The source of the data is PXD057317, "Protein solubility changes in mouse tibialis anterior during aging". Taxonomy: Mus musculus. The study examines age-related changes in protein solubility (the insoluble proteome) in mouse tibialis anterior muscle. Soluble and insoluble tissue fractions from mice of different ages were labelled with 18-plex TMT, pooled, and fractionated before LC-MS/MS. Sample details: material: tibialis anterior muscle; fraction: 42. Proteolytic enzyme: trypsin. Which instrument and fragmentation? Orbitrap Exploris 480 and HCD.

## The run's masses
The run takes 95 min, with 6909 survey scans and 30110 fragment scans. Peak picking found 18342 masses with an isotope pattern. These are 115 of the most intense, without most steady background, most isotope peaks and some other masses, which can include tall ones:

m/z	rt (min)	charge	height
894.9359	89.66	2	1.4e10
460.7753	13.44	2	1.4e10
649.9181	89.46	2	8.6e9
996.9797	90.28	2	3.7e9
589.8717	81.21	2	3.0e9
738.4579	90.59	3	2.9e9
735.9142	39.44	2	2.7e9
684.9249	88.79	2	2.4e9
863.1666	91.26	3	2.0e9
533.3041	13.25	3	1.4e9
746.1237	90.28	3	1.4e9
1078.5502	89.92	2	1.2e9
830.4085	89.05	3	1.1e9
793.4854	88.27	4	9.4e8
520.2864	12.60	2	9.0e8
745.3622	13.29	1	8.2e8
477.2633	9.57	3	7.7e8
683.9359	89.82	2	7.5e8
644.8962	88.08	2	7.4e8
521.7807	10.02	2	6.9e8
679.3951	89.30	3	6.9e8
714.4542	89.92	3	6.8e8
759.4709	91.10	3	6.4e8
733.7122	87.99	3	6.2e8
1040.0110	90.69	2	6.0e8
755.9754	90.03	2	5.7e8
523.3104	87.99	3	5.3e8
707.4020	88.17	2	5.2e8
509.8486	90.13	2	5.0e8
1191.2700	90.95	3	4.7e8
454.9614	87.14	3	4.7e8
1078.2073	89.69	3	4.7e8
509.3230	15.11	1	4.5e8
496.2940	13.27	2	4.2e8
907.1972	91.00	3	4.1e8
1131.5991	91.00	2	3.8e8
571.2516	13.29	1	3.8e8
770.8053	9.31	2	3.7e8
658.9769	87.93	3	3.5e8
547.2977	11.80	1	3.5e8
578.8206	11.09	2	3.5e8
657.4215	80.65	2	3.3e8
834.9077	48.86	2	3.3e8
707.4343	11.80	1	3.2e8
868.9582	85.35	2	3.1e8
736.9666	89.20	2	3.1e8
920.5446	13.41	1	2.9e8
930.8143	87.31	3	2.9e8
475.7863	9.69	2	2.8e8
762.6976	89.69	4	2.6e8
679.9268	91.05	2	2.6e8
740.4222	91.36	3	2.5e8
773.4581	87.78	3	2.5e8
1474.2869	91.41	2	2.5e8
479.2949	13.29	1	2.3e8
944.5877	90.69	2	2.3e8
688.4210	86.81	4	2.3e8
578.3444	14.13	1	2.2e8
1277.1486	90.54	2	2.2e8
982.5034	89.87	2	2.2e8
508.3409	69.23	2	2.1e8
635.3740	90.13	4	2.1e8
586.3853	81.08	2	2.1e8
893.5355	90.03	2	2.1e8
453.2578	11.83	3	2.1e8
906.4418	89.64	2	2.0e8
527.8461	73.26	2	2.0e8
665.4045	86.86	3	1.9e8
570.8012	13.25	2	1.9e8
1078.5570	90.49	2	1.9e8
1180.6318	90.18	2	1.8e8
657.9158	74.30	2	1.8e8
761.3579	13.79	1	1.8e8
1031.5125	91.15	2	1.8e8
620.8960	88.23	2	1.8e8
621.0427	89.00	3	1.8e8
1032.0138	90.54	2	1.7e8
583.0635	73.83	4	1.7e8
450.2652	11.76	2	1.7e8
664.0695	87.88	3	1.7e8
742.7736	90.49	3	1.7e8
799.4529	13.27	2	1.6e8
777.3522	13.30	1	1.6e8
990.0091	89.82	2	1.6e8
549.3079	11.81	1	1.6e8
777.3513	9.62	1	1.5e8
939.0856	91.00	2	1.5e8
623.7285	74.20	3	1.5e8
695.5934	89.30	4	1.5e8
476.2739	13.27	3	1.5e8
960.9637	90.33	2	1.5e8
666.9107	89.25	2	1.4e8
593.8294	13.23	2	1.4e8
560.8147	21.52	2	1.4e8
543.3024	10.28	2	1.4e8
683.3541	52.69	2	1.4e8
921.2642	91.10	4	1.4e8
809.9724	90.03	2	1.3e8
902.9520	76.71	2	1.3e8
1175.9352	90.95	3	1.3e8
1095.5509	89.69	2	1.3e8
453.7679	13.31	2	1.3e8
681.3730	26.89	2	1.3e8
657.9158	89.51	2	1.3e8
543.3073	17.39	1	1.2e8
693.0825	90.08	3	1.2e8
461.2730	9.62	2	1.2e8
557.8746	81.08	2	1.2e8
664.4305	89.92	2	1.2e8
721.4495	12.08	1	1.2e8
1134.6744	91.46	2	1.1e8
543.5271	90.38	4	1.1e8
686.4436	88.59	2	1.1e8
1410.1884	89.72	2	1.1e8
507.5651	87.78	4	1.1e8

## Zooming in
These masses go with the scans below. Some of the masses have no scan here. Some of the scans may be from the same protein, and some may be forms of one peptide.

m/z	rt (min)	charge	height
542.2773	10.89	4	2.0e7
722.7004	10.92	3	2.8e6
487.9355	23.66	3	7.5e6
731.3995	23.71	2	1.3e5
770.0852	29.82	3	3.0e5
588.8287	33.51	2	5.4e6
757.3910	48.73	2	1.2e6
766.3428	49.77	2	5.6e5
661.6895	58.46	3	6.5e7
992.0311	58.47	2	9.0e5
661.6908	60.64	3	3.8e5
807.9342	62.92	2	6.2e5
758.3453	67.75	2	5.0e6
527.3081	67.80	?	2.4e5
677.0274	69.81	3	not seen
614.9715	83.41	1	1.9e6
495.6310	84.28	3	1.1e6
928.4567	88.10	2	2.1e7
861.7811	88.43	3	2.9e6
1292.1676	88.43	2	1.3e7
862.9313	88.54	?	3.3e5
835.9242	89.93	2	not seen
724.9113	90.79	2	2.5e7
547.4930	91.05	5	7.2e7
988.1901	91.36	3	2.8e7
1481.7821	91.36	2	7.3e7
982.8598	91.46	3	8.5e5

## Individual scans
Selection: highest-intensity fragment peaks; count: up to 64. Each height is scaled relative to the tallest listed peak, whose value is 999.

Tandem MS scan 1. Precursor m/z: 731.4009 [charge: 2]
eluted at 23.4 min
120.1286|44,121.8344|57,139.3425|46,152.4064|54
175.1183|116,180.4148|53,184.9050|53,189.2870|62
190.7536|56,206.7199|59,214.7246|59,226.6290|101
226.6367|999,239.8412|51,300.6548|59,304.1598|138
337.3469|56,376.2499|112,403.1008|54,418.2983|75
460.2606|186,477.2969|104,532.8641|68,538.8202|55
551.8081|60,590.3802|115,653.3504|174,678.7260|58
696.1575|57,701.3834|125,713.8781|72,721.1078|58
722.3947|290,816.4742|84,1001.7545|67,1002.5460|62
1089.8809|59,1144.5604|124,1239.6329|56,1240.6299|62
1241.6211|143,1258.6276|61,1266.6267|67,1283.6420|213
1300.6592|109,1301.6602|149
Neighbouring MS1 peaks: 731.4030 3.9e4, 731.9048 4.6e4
Candidates:
  [TMTpro]-ATLPEADRER (almost certain, 99%)
What each peak is: y1 at 175.12 | y2 at 304.16 | y3 at 460.26 | b1 at 376.25 | b2 at 477.30 | b3 at 590.38 | b5 at 816.47 | b7 at 1002.55 | precursor-18^2 at 722.39

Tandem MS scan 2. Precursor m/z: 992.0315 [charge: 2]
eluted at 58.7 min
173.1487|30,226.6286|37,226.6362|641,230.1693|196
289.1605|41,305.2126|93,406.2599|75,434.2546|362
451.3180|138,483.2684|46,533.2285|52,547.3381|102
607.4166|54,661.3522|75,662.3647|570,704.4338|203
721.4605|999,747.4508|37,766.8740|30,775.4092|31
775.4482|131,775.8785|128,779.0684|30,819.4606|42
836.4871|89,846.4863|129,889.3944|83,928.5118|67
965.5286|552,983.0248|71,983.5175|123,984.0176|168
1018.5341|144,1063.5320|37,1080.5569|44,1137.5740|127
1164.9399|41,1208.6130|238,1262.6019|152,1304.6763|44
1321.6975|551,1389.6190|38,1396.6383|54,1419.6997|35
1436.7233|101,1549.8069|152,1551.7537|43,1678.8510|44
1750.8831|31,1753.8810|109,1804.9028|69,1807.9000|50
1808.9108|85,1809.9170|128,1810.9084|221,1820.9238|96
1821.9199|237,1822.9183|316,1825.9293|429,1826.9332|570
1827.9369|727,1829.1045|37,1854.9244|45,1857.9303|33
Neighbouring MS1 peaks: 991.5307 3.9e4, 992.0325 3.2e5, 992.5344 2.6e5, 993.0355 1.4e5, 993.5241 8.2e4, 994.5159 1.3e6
Candidates:
  [TMTpro]-ELDIAGDEDNRK[TMTpro] (almost certain, 99%)
What each peak is: y1 at 451.32 | y2 at 607.42 | y3 at 721.46 | y4 at 836.49 | y5 at 965.53 | y6 at 1080.56 | y7 at 1137.57 | y8 at 1208.61 | y9 at 1321.70 | y9^2 at 661.35 | y10 at 1436.72 | y11 at 1549.81 | y11^2 at 775.41 | b1 at 434.25 | b2 at 547.34 | b3 at 662.36 | b4 at 775.45 | b5 at 846.49 | b7 at 1018.53 | b9 at 1262.60 | b11^2 at 766.87 | y3-17 at 704.43 | y4-17 at 819.46 | y6-17 at 1063.53 | y9-17 at 1304.68 | y10-17 at 1419.70 | a1 at 406.26 | a4 at 747.45 | precursor-18^2 at 983.02 | precursor-17^2 at 983.52 | cleaved tag at 305.21 | precursor-17^2 iso1 at 984.02

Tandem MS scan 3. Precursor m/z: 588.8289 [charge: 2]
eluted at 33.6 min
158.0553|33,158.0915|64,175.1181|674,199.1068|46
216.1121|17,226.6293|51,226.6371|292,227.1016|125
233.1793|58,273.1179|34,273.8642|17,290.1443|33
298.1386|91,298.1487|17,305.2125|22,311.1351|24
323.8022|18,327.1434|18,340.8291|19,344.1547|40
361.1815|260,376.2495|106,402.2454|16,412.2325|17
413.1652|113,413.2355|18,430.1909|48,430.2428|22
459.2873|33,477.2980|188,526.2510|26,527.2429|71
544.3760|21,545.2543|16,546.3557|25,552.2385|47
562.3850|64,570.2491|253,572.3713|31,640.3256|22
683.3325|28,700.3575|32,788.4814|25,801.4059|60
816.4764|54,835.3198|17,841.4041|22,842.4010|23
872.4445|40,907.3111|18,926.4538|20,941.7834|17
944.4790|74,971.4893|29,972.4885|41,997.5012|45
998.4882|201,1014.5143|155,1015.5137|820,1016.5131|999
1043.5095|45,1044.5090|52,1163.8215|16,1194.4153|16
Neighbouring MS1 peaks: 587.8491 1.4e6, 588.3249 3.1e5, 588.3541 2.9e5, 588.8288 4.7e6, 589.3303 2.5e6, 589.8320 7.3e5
Compared with scan 1, the neutral mass is about 285.14 Da lighter. Recurring here: that scan's b1, b2, b5 and y1.
Candidates:
  [TMTpro]-ATLPEADR (almost certain, 99%)
What each peak is: y1 at 175.12 | y2 at 290.14 | y3 at 361.18 | y6 at 700.36 | y7 at 801.41 | b1 at 376.25 | b2 at 477.30 | b5 at 816.48 | y1-17 at 158.09 | y2-17 at 273.12 | y3-17 at 344.15 | y5-17 at 570.25 | y6-17 at 683.33 | b2-18 at 459.29 | b3-18 at 572.37 | a3 at 562.39 | a5 at 788.48 | internal PEA at 298.14 | internal PEAD at 413.17 | cleaved tag at 305.21

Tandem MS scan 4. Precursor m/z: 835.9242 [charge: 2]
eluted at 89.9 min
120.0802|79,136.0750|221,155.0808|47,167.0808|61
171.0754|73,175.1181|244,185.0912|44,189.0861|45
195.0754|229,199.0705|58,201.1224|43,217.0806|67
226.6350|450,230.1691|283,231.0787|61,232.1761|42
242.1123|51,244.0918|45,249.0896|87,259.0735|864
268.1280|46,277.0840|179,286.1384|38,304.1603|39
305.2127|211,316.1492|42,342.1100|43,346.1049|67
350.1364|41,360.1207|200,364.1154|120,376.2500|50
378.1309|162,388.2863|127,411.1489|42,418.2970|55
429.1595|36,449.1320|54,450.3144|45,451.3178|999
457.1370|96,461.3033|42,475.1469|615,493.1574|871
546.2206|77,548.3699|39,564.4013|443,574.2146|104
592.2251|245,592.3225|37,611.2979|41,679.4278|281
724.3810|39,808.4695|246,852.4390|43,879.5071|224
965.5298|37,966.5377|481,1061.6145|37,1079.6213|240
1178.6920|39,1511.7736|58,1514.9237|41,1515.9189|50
Candidates:
  [Acetyl]-SM[Oxidation]TDVLSAEDIK[TMTpro] (almost certain, 99%)
What each peak is: y1 at 451.32 | y2 at 564.40 | y3 at 679.43 | y4 at 808.47 | y5 at 879.51 | y6 at 966.54 | y7 at 1079.62 | y8 at 1178.69 | b2 at 277.08 | b3 at 378.13 | b4 at 493.16 | b5 at 592.23 | y7-18 at 1061.61 | b2-18 at 259.07 | b3-18 at 360.12 | b4-64 at 429.16 | b4-18 at 475.15 | b5-18 at 574.21 | a2 at 249.09 | a3 at 350.14 | internal TD-28 at 189.09 | internal TD-18 at 199.07 | internal LS at 201.12 | internal TD at 217.08 | internal TDV at 316.15 | internal M[Oxidation]TD-18 at 346.10 | internal M[Oxidation]TD at 364.12 | cleaved tag at 305.21

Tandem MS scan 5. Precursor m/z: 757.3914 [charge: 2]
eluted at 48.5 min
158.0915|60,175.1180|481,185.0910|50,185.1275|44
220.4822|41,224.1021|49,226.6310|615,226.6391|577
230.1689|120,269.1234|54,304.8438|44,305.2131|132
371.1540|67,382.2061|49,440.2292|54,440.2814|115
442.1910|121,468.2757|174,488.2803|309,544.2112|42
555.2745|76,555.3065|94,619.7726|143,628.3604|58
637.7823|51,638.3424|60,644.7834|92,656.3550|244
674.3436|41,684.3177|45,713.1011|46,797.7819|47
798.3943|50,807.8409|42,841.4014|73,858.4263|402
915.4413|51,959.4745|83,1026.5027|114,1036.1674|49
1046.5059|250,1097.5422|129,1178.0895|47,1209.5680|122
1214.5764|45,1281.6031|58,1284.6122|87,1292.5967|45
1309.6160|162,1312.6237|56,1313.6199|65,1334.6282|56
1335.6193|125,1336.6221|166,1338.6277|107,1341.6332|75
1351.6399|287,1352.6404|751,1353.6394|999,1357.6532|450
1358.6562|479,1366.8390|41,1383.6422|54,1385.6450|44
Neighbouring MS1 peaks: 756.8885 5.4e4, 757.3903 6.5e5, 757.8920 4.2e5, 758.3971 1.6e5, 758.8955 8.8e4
Candidates:
  [TMTpro]-YSTPSGEALER (almost certain, 99%)
What each peak is: y1 at 175.12 | y4 at 488.28 | y6 at 674.34 | y8 at 858.43 | y9 at 959.47 | y10 at 1046.51 | b1 at 468.28 | b2 at 555.31 | b3 at 656.36 | b7 at 1026.50 | b8 at 1097.54 | y1-17 at 158.09 | y8-17 at 841.40 | b3-18 at 638.34 | a1 at 440.28 | a3 at 628.36 | internal PSGE at 371.15 | internal PSGEA at 442.19 | internal PSGEAL at 555.27 | cleaved tag at 305.21

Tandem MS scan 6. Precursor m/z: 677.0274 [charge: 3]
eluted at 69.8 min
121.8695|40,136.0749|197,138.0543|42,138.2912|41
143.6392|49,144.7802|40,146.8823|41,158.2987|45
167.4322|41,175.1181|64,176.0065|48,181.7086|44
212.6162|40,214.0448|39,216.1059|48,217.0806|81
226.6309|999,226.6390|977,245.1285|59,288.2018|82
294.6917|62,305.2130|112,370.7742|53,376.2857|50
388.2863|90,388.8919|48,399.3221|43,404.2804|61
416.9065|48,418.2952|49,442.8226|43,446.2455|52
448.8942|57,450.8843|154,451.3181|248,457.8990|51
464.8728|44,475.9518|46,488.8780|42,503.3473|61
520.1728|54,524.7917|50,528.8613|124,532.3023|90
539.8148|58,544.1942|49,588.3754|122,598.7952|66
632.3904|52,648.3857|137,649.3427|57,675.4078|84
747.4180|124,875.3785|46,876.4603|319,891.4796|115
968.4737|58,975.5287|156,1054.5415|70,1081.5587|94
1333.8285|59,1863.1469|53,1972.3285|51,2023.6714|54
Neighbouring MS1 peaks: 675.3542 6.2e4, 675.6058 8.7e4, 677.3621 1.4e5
Candidates:
  [TMTpro]-VVEDEVYSESHK[TMTpro] (almost certain, 99%)
What each peak is: y1 at 451.32 | y2 at 588.38 | y2^2 at 294.69 | y3 at 675.41 | y5 at 891.48 | y5^2 at 446.25 | y6 at 1054.54 | b1 at 404.28 | b2 at 503.35 | b3 at 632.39 | b4 at 747.42 | b5 at 876.46 | b6 at 975.53 | a1 at 376.29 | imm. Y at 136.07 | cleaved tag at 305.21

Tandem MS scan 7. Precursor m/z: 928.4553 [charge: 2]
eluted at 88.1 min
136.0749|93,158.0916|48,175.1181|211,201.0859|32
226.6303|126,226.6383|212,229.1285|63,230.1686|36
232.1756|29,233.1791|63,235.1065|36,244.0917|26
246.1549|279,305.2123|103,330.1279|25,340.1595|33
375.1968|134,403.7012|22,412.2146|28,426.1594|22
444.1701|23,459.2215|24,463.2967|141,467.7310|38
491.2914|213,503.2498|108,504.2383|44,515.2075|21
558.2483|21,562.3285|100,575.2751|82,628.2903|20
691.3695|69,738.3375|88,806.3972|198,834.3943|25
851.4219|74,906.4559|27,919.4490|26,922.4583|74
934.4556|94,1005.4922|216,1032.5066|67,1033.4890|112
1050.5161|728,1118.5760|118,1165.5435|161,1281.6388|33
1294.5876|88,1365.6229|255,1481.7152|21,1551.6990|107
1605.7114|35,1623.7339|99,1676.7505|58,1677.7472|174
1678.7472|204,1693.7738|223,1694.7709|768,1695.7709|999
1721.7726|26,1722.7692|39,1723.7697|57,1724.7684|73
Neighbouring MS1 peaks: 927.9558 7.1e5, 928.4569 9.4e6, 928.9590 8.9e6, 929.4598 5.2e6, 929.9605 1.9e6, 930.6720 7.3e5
Candidates:
  [TMTpro]-WAEDQALYAEEAR (almost certain, 99%)
What each peak is: y1 at 175.12 | y2 at 246.15 | y3 at 375.20 | y4 at 504.24 | y5 at 575.28 | y6 at 738.34 | y7 at 851.42 | y8 at 922.46 | y9 at 1050.52 | y10 at 1165.54 | y11 at 1294.59 | y12 at 1365.62 | b1 at 491.29 | b2 at 562.33 | b3 at 691.37 | b4 at 806.40 | b5 at 934.46 | b6 at 1005.49 | b7 at 1118.58 | b8 at 1281.64 | b10 at 1481.72 | y1-17 at 158.09 | y2-17 at 229.13 | y5-17 at 558.25 | y7-17 at 834.39 | y9-18 at 1032.51 | y9-17 at 1033.49 | a1 at 463.30 | a5 at 906.46 | precursor-18^2 at 919.45 | internal AE at 201.09 | internal YA at 235.11 | internal DQ at 244.09 | internal AEE at 330.13 | internal AEDQ at 444.17 | imm. Y at 136.07 | cleaved tag at 305.21

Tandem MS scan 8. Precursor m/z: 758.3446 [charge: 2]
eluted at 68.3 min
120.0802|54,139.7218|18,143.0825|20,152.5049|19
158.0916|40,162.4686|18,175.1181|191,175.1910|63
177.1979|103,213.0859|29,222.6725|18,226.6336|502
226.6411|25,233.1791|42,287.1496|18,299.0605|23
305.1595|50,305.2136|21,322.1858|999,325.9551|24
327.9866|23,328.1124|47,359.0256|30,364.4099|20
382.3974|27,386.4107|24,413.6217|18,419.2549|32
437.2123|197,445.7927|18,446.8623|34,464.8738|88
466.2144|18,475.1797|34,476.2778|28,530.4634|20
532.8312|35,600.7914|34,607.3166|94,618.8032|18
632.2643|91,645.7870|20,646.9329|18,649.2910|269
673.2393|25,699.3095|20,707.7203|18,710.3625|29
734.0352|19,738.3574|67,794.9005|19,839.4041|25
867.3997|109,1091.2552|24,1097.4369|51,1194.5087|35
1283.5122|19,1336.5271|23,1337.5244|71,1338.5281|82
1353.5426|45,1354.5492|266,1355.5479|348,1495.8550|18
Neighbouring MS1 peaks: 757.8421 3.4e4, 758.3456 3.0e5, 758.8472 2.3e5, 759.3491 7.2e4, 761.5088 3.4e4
Candidates:
  [TMTpro]-NGMMEPDDFR (almost certain, 99%)
What each peak is: y1 at 175.12 | y2 at 322.19 | y3 at 437.21 | y5 at 649.29 | y9 at 1097.44 | b1 at 419.25 | b2 at 476.28 | b3 at 607.32 | b4 at 738.36 | b5 at 867.40 | b8 at 1194.51 | y1-17 at 158.09 | y2-17 at 305.16 | y5-17 at 632.26 | a4 at 710.36 | a5 at 839.40 | internal PD at 213.09 | internal PDD at 328.11 | internal PDDF at 475.18 | imm. F at 120.08 | cleaved tag at 305.21

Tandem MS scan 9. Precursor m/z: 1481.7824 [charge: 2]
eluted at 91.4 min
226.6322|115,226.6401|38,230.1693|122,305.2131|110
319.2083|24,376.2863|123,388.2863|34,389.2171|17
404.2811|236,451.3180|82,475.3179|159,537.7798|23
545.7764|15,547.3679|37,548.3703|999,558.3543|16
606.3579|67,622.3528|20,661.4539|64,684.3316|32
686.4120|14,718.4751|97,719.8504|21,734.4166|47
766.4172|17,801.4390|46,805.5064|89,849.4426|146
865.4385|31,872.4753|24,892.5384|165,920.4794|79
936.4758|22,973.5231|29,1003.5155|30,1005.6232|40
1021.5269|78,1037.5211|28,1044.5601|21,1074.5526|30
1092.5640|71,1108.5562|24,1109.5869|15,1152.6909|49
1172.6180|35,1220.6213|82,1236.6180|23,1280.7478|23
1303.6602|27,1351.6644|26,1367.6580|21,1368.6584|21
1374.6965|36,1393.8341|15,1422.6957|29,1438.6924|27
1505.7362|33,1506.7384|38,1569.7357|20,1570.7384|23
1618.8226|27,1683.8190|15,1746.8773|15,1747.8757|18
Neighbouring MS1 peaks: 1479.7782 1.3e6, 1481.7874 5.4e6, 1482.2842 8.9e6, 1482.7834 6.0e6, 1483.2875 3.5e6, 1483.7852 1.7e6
Candidates:
  [TMTpro]-VAMQDATAQM[Oxidation]AMLQFISSGLPK[TMTpro] (highly likely, 85%)
  [TMTpro]-VAMQDATAQMAM[Oxidation]LQFISSGLPK[TMTpro] (less likely, 15%)
What each peak is (best match): y1 at 451.32 | y2 at 548.37 | y3 at 661.45 | y4 at 718.48 | y5 at 805.51 | y6 at 892.54 | y7 at 1005.62 | y8 at 1152.69 | y9 at 1280.75 | y10 at 1393.83 | b1 at 404.28 | b2 at 475.32 | b3 at 606.36 | b4 at 734.42 | b5 at 849.44 | b6 at 920.48 | b7 at 1021.53 | b8 at 1092.56 | b9 at 1220.62 | b10 at 1367.66 | b11 at 1438.69 | b12 at 1569.74 | b7-18 at 1003.52 | b8-18 at 1074.55 | b10-64 at 1303.66 | b11-64 at 1374.70 | b12-64 at 1505.74 | b13-64 at 1618.82 | b14-64 at 1746.88 | a1 at 376.29 | internal LQF at 389.22 | cleaved tag at 305.21 | b10 iso1 at 1368.66 | b12-64 iso1 at 1506.74 | b12 iso1 at 1570.74 | b14-64 iso1 at 1747.88

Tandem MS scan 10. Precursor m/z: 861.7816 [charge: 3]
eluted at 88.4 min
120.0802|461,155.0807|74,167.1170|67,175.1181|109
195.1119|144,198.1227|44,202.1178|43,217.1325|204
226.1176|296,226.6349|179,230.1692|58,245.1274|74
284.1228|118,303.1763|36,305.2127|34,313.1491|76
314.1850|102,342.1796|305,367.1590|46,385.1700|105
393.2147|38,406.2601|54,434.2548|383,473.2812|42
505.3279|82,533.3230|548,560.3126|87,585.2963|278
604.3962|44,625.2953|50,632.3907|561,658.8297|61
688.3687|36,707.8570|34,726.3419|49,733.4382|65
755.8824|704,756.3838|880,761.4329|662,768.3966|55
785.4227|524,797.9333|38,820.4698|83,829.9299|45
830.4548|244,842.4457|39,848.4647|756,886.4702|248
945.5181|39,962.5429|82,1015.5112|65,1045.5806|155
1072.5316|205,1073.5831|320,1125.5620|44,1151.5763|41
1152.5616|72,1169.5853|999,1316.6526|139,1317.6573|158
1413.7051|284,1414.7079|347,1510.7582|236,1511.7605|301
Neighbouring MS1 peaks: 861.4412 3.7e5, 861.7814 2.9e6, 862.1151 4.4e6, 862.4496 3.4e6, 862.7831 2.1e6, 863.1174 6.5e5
Candidates:
  [TMTpro]-EVVESPQPPFPGETPQSGLQR (almost certain, 99%)
What each peak is: y1 at 175.12 | y2 at 303.18 | y4 at 473.28 | y5 at 560.31 | y6 at 688.37 | y7 at 785.42 | y7^2 at 393.21 | y8 at 886.47 | y9 at 1015.51 | y10 at 1072.53 | y11 at 1169.59 | y11^2 at 585.30 | y12 at 1316.65 | y12^2 at 658.83 | y13 at 1413.71 | y14 at 1510.76 | y14^2 at 755.88 | b1 at 434.25 | b2 at 533.32 | b3 at 632.39 | b4 at 761.43 | b5 at 848.46 | b6 at 945.52 | b7 at 1073.58 | y7-17 at 768.40 | y11-18 at 1151.58 | y11-17 at 1152.56 | b5-18 at 830.45 | a1 at 406.26 | a2 at 505.33 | a3 at 604.40 | a4 at 733.44 | a5 at 820.47 | a7 at 1045.58 | internal PG at 155.08 | internal PP-28 at 167.12 | internal PP at 195.11 | internal PQ-28 at 198.12 | internal PF-28 at 217.13 | internal PQ at 226.12 | internal PF at 245.13 | internal PGE at 284.12 | internal SPQ at 313.15 | internal PPF at 342.18 | internal PGET at 385.17 | internal PPFPGE at 625.30 | imm. F at 120.08 | cleaved tag at 305.21 | y14^2 iso1 at 756.38 | y12 iso1 at 1317.66 | y13 iso1 at 1414.71 | y14 iso1 at 1511.76

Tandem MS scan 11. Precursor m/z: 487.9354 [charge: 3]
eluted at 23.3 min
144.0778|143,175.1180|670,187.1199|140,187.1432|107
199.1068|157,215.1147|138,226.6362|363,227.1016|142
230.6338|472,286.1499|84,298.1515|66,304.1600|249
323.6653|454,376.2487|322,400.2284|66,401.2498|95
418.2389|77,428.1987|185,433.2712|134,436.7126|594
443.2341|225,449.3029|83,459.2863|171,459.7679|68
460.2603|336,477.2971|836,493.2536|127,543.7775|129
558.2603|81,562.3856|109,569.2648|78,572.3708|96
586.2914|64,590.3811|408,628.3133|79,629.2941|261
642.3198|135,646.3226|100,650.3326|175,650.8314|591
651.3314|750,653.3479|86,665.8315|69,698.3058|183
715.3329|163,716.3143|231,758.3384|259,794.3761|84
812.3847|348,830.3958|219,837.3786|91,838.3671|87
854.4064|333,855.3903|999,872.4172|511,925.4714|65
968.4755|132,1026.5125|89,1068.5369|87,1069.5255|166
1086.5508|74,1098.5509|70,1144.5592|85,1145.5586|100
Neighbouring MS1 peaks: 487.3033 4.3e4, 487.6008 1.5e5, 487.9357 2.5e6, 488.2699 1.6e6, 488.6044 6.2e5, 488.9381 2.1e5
Same neutral mass as scan 1, in a different charge state and at about the same time. The peaks in common include scan 1's b1, b2, b3, y1, y2 and y3.
Candidates:
  [TMTpro]-ATLPEADRER (almost certain, 99%)
What each peak is: y1 at 175.12 | y2 at 304.16 | y3 at 460.26 | y3^2 at 230.63 | y5 at 646.32 | y5^2 at 323.67 | y7 at 872.42 | y7^2 at 436.71 | y8^2 at 493.25 | y9 at 1086.55 | y9^2 at 543.78 | b1 at 376.25 | b2 at 477.30 | b3 at 590.38 | y2-18 at 286.15 | y3-17 at 443.23 | y4-17 at 558.26 | y5-18 at 628.31 | y5-17 at 629.29 | y6-17 at 758.34 | y7-18 at 854.41 | y7-17 at 855.39 | y7-17^2 at 428.20 | y8-17 at 968.48 | y9-18 at 1068.54 | y9-17 at 1069.53 | b2-18 at 459.29 | b3-18 at 572.37 | a2 at 449.30 | a3 at 562.39 | internal PE-28 at 199.11 | internal PE at 227.10 | internal PEADR at 569.26 | internal PEADRE at 698.31

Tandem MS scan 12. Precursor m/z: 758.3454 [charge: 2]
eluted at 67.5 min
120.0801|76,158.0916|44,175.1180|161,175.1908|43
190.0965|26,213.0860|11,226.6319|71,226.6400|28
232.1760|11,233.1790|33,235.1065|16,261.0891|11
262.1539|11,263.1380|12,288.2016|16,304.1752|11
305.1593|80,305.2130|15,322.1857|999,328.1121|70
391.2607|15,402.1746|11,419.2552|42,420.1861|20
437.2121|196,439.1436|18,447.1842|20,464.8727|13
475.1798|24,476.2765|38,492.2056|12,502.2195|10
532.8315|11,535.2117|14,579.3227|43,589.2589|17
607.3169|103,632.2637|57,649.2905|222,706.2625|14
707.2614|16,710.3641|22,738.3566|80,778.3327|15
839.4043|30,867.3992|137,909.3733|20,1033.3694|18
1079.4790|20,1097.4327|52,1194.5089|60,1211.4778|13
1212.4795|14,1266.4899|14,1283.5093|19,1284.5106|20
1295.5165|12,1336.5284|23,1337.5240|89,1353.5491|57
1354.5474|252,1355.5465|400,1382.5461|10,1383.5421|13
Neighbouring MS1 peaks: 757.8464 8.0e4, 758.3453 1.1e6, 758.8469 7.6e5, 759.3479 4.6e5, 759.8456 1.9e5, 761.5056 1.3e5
The same precursor as scan 8. Recurring here: that scan's b4, b5, b8, y1, y2, y3, y5 and y9.
Candidates:
  [TMTpro]-NGMMEPDDFR (almost certain, 99%)
What each peak is: y1 at 175.12 | y2 at 322.19 | y3 at 437.21 | y5 at 649.29 | y6 at 778.33 | y7 at 909.37 | y9 at 1097.43 | b1 at 419.26 | b2 at 476.28 | b3 at 607.32 | b4 at 738.36 | b5 at 867.40 | b7 at 1079.48 | b8 at 1194.51 | y1-17 at 158.09 | y2-18 at 304.18 | y2-17 at 305.16 | y3-17 at 420.19 | y4-17 at 535.21 | y5-17 at 632.26 | a1 at 391.26 | a3 at 579.32 | a4 at 710.36 | a5 at 839.40 | internal PD at 213.09 | internal ME at 261.09 | internal PDD at 328.11 | internal PDDF at 475.18 | imm. F at 120.08 | cleaved tag at 305.21

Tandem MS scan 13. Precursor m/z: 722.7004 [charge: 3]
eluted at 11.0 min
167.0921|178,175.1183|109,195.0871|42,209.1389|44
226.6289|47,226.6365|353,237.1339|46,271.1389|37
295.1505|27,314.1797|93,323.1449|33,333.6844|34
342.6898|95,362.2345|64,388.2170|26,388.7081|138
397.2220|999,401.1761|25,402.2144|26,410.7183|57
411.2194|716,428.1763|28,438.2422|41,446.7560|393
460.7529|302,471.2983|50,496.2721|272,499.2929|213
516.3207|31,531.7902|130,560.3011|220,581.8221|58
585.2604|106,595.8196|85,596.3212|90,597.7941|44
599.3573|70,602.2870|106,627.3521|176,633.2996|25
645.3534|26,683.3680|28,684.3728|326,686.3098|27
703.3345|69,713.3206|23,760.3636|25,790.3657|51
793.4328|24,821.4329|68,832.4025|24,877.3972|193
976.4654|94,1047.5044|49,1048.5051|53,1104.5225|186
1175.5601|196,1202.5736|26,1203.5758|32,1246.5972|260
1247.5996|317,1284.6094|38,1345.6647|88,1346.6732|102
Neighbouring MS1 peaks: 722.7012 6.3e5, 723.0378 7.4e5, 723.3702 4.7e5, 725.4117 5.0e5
Candidates:
  [TMTpro]-GHQGHVAAGAVSSTPSNER (almost certain, 99%)
What each peak is: y1 at 175.12 | y5 at 602.29 | y6 at 703.33 | y7 at 790.37 | y8 at 877.40 | y9 at 976.47 | y10 at 1047.50 | y11 at 1104.52 | y12 at 1175.56 | y13 at 1246.60 | y14 at 1345.66 | b1 at 362.23 | b2 at 499.29 | b3 at 627.35 | b3^2 at 314.18 | b4 at 684.37 | b4^2 at 342.69 | b5 at 821.43 | b5^2 at 411.22 | b6^2 at 460.75 | b7^2 at 496.27 | b8^2 at 531.79 | b9^2 at 560.30 | b10^2 at 595.82 | b11^2 at 645.35 | y3-17 at 401.18 | y5-17 at 585.26 | y6-17 at 686.31 | b4-18^2 at 333.68 | b5-18^2 at 402.21 | a2 at 471.30 | a3 at 599.36 | a5 at 793.43 | internal GH-28 at 167.09 | internal GH at 195.09 | internal HV-28 at 209.14 | internal HV at 237.13 | internal AAGA at 271.14 | internal HQG at 323.14 | internal PSNE at 428.18 | b10^2 iso1 at 596.32 | y10 iso1 at 1048.51 | y13 iso1 at 1247.60 | y14 iso1 at 1346.67

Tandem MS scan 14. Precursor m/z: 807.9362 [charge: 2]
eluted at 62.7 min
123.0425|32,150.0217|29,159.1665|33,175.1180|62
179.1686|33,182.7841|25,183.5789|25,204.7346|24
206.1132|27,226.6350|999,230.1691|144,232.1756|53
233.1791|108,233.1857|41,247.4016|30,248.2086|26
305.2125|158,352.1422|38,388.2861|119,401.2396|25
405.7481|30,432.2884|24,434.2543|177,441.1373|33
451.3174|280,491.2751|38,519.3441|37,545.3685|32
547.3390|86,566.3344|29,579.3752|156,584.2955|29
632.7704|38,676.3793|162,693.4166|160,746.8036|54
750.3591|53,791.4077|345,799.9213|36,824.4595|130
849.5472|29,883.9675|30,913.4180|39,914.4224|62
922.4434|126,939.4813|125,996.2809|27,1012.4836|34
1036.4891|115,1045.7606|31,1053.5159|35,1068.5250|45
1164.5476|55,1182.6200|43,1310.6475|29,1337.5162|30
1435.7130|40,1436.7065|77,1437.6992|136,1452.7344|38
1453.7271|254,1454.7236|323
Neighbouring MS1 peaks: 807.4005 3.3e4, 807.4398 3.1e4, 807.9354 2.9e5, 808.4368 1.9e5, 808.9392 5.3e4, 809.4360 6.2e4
Candidates:
  [TMTpro]-ELEDMNQK[TMTpro] (almost certain, 99%)
What each peak is: y1 at 451.32 | y2 at 579.38 | y3 at 693.42 | y4 at 824.46 | y5 at 939.48 | y6 at 1068.53 | b1 at 434.25 | b2 at 547.34 | b3 at 676.38 | b4 at 791.41 | b5 at 922.44 | b6 at 1036.49 | b7 at 1164.55 | a2 at 519.34 | cleaved tag at 305.21

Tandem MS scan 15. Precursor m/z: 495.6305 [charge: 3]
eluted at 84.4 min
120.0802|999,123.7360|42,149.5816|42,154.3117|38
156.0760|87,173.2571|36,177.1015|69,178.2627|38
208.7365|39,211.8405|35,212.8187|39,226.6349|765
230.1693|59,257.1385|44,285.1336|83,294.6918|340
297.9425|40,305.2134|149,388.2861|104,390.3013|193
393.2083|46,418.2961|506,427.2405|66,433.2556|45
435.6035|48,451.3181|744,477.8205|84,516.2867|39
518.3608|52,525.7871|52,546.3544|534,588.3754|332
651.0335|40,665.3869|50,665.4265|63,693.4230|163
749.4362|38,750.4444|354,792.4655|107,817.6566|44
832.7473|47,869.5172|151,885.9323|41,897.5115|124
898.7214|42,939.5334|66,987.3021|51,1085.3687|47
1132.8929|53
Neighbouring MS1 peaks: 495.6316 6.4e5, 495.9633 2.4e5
Candidates:
  [TMTpro]-IQFGFHK[TMTpro] (almost certain, 99%)
What each peak is: y1 at 451.32 | y2 at 588.38 | y2^2 at 294.69 | y4 at 792.47 | y5 at 939.53 | b1 at 418.30 | b2 at 546.35 | b3 at 693.42 | b4 at 750.44 | b5 at 897.51 | y6-17^2 at 525.79 | a1 at 390.30 | a2 at 518.36 | a3 at 665.43 | a5 at 869.52 | internal FH-28 at 257.14 | internal FH at 285.13 | imm. F at 120.08 | cleaved tag at 305.21

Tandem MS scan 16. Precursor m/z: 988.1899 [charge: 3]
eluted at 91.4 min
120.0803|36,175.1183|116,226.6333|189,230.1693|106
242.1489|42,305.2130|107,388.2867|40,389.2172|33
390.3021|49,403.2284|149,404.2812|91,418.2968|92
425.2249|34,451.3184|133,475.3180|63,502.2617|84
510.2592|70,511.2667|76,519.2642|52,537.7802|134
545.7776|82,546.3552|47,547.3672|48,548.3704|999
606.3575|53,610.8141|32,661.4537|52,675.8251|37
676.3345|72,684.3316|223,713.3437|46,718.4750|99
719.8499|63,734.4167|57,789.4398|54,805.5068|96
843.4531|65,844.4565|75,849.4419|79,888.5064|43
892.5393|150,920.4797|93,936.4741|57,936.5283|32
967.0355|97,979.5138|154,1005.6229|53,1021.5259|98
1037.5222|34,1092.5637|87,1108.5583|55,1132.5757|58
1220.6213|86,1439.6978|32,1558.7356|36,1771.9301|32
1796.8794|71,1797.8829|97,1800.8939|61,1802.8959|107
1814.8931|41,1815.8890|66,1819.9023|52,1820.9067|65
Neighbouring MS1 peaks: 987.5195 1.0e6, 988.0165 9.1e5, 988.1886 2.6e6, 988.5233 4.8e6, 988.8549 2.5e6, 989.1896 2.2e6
Same neutral mass as scan 9, in a different charge state and at about the same time. Shared peaks include scan 9's b9, y1, y2, y3, y4, y5, y6 and y7.
Candidates:
  [TMTpro]-VAMQDATAQM[Oxidation]AMLQFISSGLPK[TMTpro] (highly likely, 90%)
  [TMTpro]-VAMQDATAQMAM[Oxidation]LQFISSGLPK[TMTpro] (less likely, 5%)
What each peak is (best match): y1 at 451.32 | y2 at 548.37 | y3 at 661.45 | y4 at 718.48 | y5 at 805.51 | y6 at 892.54 | y7 at 1005.62 | b1 at 404.28 | b2 at 475.32 | b3 at 606.36 | b4 at 734.42 | b5 at 849.44 | b6 at 920.48 | b7 at 1021.53 | b8 at 1092.56 | b9 at 1220.62 | internal LQ at 242.15 | internal LQF at 389.22 | imm. F at 120.08 | cleaved tag at 305.21

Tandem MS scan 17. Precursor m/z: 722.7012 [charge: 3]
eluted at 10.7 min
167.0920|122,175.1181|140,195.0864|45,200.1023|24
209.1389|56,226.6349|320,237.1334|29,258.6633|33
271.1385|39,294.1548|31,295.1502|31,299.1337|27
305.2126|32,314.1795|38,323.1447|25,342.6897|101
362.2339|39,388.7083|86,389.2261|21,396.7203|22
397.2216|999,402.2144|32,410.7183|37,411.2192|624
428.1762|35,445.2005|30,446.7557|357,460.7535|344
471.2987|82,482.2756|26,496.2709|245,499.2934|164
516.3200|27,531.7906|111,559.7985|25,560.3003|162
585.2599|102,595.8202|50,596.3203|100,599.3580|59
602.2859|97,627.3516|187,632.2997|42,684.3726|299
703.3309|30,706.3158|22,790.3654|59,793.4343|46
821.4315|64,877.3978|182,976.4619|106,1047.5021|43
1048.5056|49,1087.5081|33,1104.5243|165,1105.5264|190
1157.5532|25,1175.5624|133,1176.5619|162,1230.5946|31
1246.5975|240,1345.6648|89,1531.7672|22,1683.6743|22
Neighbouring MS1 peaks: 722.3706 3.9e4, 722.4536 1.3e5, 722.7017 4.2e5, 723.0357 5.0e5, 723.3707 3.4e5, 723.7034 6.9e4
Same precursor as scan 13 and at about the same time. The peaks in common include scan 13's y7, y8, y9, y10, y11, y12, y13 and y14.
Candidates:
  [TMTpro]-GHQGHVAAGAVSSTPSNER (almost certain, 99%)
What each peak is: y1 at 175.12 | y5 at 602.29 | y6 at 703.33 | y7 at 790.37 | y8 at 877.40 | y9 at 976.46 | y10 at 1047.50 | y11 at 1104.52 | y12 at 1175.56 | y13 at 1246.60 | y14 at 1345.66 | b1 at 362.23 | b2 at 499.29 | b3 at 627.35 | b3^2 at 314.18 | b4 at 684.37 | b4^2 at 342.69 | b5 at 821.43 | b5^2 at 411.22 | b6^2 at 460.75 | b7^2 at 496.27 | b8^2 at 531.79 | b9^2 at 560.30 | b10^2 at 595.82 | y5-17 at 585.26 | y12-18 at 1157.55 | b5-18^2 at 402.21 | a2 at 471.30 | a3 at 599.36 | a5 at 793.43 | internal GH-28 at 167.09 | internal GH at 195.09 | internal AAG at 200.10 | internal HV-28 at 209.14 | internal HV at 237.13 | internal AAGA at 271.14 | internal GHV at 294.15 | internal PSN at 299.13 | internal HQG at 323.14 | internal PSNE at 428.18 | cleaved tag at 305.21 | y10 iso1 at 1048.51 | y11 iso1 at 1105.53 | y12 iso1 at 1176.56

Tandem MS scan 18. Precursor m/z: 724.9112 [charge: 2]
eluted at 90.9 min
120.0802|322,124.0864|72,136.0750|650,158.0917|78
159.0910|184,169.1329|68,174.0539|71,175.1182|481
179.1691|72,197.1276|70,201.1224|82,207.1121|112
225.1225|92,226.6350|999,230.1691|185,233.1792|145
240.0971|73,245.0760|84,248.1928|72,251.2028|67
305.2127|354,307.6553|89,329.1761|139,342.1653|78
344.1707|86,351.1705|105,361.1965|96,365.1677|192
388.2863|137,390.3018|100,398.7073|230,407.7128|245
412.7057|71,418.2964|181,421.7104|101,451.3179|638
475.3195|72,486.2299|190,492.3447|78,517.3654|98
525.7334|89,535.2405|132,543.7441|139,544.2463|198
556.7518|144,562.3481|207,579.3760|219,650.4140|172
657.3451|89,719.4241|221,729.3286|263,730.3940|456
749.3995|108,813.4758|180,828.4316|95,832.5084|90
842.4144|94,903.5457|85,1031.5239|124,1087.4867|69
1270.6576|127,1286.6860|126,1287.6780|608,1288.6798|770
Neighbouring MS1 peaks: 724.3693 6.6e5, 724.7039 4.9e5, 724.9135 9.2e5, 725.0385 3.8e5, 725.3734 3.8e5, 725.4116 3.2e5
Candidates:
  [TMTpro]-LVSDIANAWR (almost certain, 99%)
What each peak is: y1 at 175.12 | y2 at 361.20 | y6 at 730.39 | y9 at 1031.52 | b1 at 418.30 | b2 at 517.37 | b4 at 719.42 | b5 at 832.51 | b6 at 903.55 | y1-17 at 158.09 | y2-17 at 344.17 | a1 at 390.30 | imm. W at 159.09 | cleaved tag at 305.21

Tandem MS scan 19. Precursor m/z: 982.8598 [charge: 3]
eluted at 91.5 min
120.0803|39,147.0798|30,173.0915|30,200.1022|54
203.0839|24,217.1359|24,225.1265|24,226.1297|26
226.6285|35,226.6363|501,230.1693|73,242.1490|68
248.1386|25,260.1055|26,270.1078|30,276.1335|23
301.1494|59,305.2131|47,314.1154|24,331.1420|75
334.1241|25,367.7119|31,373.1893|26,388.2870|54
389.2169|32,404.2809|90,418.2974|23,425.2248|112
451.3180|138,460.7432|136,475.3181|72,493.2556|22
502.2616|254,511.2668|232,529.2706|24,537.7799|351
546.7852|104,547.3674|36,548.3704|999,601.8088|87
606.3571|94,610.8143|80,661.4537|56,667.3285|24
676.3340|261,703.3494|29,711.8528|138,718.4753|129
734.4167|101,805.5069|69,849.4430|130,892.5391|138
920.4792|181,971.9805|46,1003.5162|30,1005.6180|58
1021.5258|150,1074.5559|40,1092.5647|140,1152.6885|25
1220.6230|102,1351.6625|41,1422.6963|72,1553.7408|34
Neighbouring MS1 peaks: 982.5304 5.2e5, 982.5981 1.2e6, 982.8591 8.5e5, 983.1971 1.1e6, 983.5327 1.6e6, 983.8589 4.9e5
Compared with scan 16, this peptide measures about 15.99 Da lighter. Recurring here: scan 16's b9, y1, y2, y3, y4, y5, y6 and y7.
Candidates:
  [TMTpro]-VAMQDATAQMAMLQFISSGLPK[TMTpro] (almost certain, 99%)
What each peak is: y1 at 451.32 | y2 at 548.37 | y3 at 661.45 | y4 at 718.48 | y5 at 805.51 | y6 at 892.54 | y7 at 1005.62 | y8 at 1152.69 | b1 at 404.28 | b2 at 475.32 | b3 at 606.36 | b4 at 734.42 | b5 at 849.44 | b6 at 920.48 | b7 at 1021.53 | b8 at 1092.56 | b9 at 1220.62 | b10 at 1351.66 | b11 at 1422.70 | b12 at 1553.74 | b7-18 at 1003.52 | b8-18 at 1074.56 | internal AT at 173.09 | internal AQ at 200.10 | internal AM at 203.08 | internal LQ at 242.15 | internal QF-28 at 248.14 | internal MQ at 260.11 | internal QF at 276.13 | internal TAQ at 301.15 | internal AMQ at 331.14 | internal MAM at 334.12 | internal MLQ at 373.19 | internal LQF at 389.22 | imm. F at 120.08 | cleaved tag at 305.21

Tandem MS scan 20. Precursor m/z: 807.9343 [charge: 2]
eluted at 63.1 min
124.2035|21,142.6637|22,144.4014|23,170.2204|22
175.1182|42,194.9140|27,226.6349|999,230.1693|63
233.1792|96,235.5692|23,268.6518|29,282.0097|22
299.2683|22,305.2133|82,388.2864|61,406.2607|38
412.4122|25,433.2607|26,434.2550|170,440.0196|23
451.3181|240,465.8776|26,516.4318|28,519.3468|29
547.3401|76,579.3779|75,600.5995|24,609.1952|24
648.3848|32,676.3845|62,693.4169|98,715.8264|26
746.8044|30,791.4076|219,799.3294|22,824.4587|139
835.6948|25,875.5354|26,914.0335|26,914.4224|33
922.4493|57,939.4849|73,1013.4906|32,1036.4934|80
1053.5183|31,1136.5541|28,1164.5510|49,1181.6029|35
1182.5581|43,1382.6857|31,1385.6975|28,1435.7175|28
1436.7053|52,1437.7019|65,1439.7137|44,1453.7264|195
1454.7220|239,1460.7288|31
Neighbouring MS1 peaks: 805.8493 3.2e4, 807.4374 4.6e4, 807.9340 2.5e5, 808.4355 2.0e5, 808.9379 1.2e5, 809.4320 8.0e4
Same precursor as scan 14 and at about the same time. Recurring here: scan 14's b5, b6, b7, y1, y2, y3, y4 and y5.
Candidates:
  [TMTpro]-ELEDMNQK[TMTpro] (almost certain, 99%)
What each peak is: y1 at 451.32 | y2 at 579.38 | y3 at 693.42 | y4 at 824.46 | y5 at 939.48 | y7 at 1181.60 | b1 at 434.26 | b2 at 547.34 | b3 at 676.38 | b4 at 791.41 | b5 at 922.45 | b6 at 1036.49 | b7 at 1164.55 | a1 at 406.26 | a2 at 519.35 | a3 at 648.38 | a7 at 1136.55 | cleaved tag at 305.21

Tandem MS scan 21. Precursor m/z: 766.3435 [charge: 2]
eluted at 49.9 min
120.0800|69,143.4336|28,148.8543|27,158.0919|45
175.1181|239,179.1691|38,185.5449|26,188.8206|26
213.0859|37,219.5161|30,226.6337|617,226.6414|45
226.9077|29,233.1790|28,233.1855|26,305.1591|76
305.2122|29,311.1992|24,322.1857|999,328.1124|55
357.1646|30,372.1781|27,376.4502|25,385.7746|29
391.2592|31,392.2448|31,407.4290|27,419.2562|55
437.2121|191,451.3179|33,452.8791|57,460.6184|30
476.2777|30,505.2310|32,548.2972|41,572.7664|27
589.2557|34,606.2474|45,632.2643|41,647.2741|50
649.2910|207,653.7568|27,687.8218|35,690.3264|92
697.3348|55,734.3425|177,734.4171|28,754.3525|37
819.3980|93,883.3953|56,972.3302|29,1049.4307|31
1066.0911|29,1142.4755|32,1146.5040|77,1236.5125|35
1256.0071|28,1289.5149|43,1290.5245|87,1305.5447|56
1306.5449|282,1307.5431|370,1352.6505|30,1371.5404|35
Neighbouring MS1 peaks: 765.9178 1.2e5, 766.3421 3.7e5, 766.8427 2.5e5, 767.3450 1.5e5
Against scan 12, this peptide measures about 16.00 Da heavier. Recurring here: that scan's b1, b2, y1, y2, y3 and y5. Moved by the same mass: that scan's b4 to 754.35, b5 to 883.40.
Candidates:
  [TMTpro]-NGM[Oxidation]MEPDDFR (about even, 60%)
  [TMTpro]-NGMM[Oxidation]EPDDFR (about even, 40%)
What each peak is (best match): y1 at 175.12 | y2 at 322.19 | y3 at 437.21 | y5 at 649.29 | b1 at 419.26 | b2 at 476.28 | b4 at 754.35 | b5 at 883.40 | y1-17 at 158.09 | y2-17 at 305.16 | y5-17 at 632.26 | y9-64 at 1049.43 | b5-64 at 819.40 | b8-64 at 1146.50 | a1 at 391.26 | precursor-64^2 at 734.34 | internal PDD at 328.11 | imm. F at 120.08 | cleaved tag at 305.21

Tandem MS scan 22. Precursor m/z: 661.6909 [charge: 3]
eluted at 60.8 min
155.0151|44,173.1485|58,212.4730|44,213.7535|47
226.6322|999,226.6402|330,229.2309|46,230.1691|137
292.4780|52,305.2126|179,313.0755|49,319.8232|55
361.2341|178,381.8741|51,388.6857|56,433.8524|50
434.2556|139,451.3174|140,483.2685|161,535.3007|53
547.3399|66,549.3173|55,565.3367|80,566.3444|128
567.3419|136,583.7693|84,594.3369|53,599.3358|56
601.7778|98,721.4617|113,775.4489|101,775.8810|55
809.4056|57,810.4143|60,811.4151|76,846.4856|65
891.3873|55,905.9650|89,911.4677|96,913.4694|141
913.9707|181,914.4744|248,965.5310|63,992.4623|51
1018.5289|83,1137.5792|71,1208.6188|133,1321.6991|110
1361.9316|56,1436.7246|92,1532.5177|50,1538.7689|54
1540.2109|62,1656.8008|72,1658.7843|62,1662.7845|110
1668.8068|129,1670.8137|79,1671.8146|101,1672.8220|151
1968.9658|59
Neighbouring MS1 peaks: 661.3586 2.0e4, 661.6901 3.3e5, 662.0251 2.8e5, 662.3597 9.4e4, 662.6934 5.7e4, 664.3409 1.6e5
Same neutral mass as scan 2, at another charge, but 2 min later. Recurring here: that scan's b7, y1, y3, y5, y7, y8, y9 and y10.
Candidates:
  [TMTpro]-ELDIAGDEDNRK[TMTpro] (almost certain, 99%)
What each peak is: y1 at 451.32 | y3 at 721.46 | y3^2 at 361.23 | y5 at 965.53 | y5^2 at 483.27 | y7 at 1137.58 | y8 at 1208.62 | y9 at 1321.70 | y10 at 1436.72 | b1 at 434.26 | b2 at 547.34 | b4 at 775.45 | b5 at 846.49 | b7 at 1018.53 | cleaved tag at 305.21

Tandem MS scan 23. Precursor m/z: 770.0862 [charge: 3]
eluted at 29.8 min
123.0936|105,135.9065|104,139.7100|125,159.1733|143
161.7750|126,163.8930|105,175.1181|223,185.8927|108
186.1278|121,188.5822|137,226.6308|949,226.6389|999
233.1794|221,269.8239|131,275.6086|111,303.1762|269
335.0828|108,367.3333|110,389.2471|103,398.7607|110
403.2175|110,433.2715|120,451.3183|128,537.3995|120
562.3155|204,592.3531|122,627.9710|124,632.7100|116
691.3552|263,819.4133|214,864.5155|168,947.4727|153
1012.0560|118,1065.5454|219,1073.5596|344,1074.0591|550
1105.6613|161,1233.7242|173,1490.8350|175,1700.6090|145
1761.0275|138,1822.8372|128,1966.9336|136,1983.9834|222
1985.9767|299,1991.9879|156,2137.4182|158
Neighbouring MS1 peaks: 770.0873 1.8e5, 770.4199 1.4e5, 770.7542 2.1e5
Candidates:
  [TMTpro]-QEEQQQQQLK[TMTpro]EQR (almost certain, 99%)
What each peak is: y1 at 175.12 | y2 at 303.18 | y4 at 864.52 | y6 at 1105.66 | y7 at 1233.72 | b1 at 433.27 | b2 at 562.32 | b3 at 691.36 | b4 at 819.41 | b5 at 947.47

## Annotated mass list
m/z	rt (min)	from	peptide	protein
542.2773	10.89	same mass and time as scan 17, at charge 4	[TMTpro]-GHQGHVAAGAVSSTPSNER	Synm
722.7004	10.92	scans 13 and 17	[TMTpro]-GHQGHVAAGAVSSTPSNER	Synm
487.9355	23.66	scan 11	[TMTpro]-ATLPEADRER	Actn3
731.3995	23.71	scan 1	[TMTpro]-ATLPEADRER	Actn3
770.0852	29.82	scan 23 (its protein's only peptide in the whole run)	[TMTpro]-QEEQQQQQLK[TMTpro]EQR	Lmod3 (rests on one peptide)
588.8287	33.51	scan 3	[TMTpro]-ATLPEADR	Actn3
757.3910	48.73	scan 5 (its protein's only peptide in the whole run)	[TMTpro]-YSTPSGEALER	Ttn (rests on one peptide)
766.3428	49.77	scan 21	[TMTpro]-NGM[Oxidation]MEPDDFR (site uncertain)	Actn3
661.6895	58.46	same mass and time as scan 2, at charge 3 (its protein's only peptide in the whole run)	[TMTpro]-ELDIAGDEDNRK[TMTpro]	Sh3bgr (rests on one peptide)
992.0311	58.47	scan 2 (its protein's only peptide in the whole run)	[TMTpro]-ELDIAGDEDNRK[TMTpro]	Sh3bgr (rests on one peptide)
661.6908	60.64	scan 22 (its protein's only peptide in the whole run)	[TMTpro]-ELDIAGDEDNRK[TMTpro]	Sh3bgr (rests on one peptide)
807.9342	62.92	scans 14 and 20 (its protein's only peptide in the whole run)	[TMTpro]-ELEDMNQK[TMTpro]	Tnni2 (rests on one peptide)
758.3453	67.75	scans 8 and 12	[TMTpro]-NGMMEPDDFR	Actn3
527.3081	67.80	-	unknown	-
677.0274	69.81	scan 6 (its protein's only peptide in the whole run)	[TMTpro]-VVEDEVYSESHK[TMTpro]	Rcc1l (rests on one peptide)
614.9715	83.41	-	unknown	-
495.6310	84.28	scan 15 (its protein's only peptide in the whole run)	[TMTpro]-IQFGFHK[TMTpro]	Styxl2 (rests on one peptide)
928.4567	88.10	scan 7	[TMTpro]-WAEDQALYAEEAR	Synm
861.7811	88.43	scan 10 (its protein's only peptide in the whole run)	[TMTpro]-EVVESPQPPFPGETPQSGLQR	Stac3 (rests on one peptide)
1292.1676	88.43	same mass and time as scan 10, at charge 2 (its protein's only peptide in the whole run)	[TMTpro]-EVVESPQPPFPGETPQSGLQR	Stac3 (rests on one peptide)
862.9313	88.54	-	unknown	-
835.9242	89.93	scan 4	[Acetyl]-SM[Oxidation]TDVLSAEDIK[TMTpro]	Pvalb
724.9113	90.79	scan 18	[TMTpro]-LVSDIANAWR	Actn3
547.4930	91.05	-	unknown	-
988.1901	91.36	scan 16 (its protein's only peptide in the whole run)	[TMTpro]-VAMQDATAQM[Oxidation]AMLQFISSGLPK[TMTpro] (site uncertain)	Aco2 (rests on one peptide)
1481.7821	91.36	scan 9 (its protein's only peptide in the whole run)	[TMTpro]-VAMQDATAQM[Oxidation]AMLQFISSGLPK[TMTpro] (site uncertain)	Aco2 (rests on one peptide)
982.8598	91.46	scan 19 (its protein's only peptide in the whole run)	[TMTpro]-VAMQDATAQMAMLQFISSGLPK[TMTpro]	Aco2 (rests on one peptide)

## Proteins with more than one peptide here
- Scans 1, 3, 8, 11, 12, 18 and 21: 4 peptides of Alpha-actinin-3 (Actn3, O88990). These scans cover residues 373-382, 569-578 and 776-785 of its 900 residues.
- Scans 7, 13 and 17: 2 peptides of Synemin (Synm, Q70IV5). These scans cover residues 53-65 and 475-493 of its 1561 residues.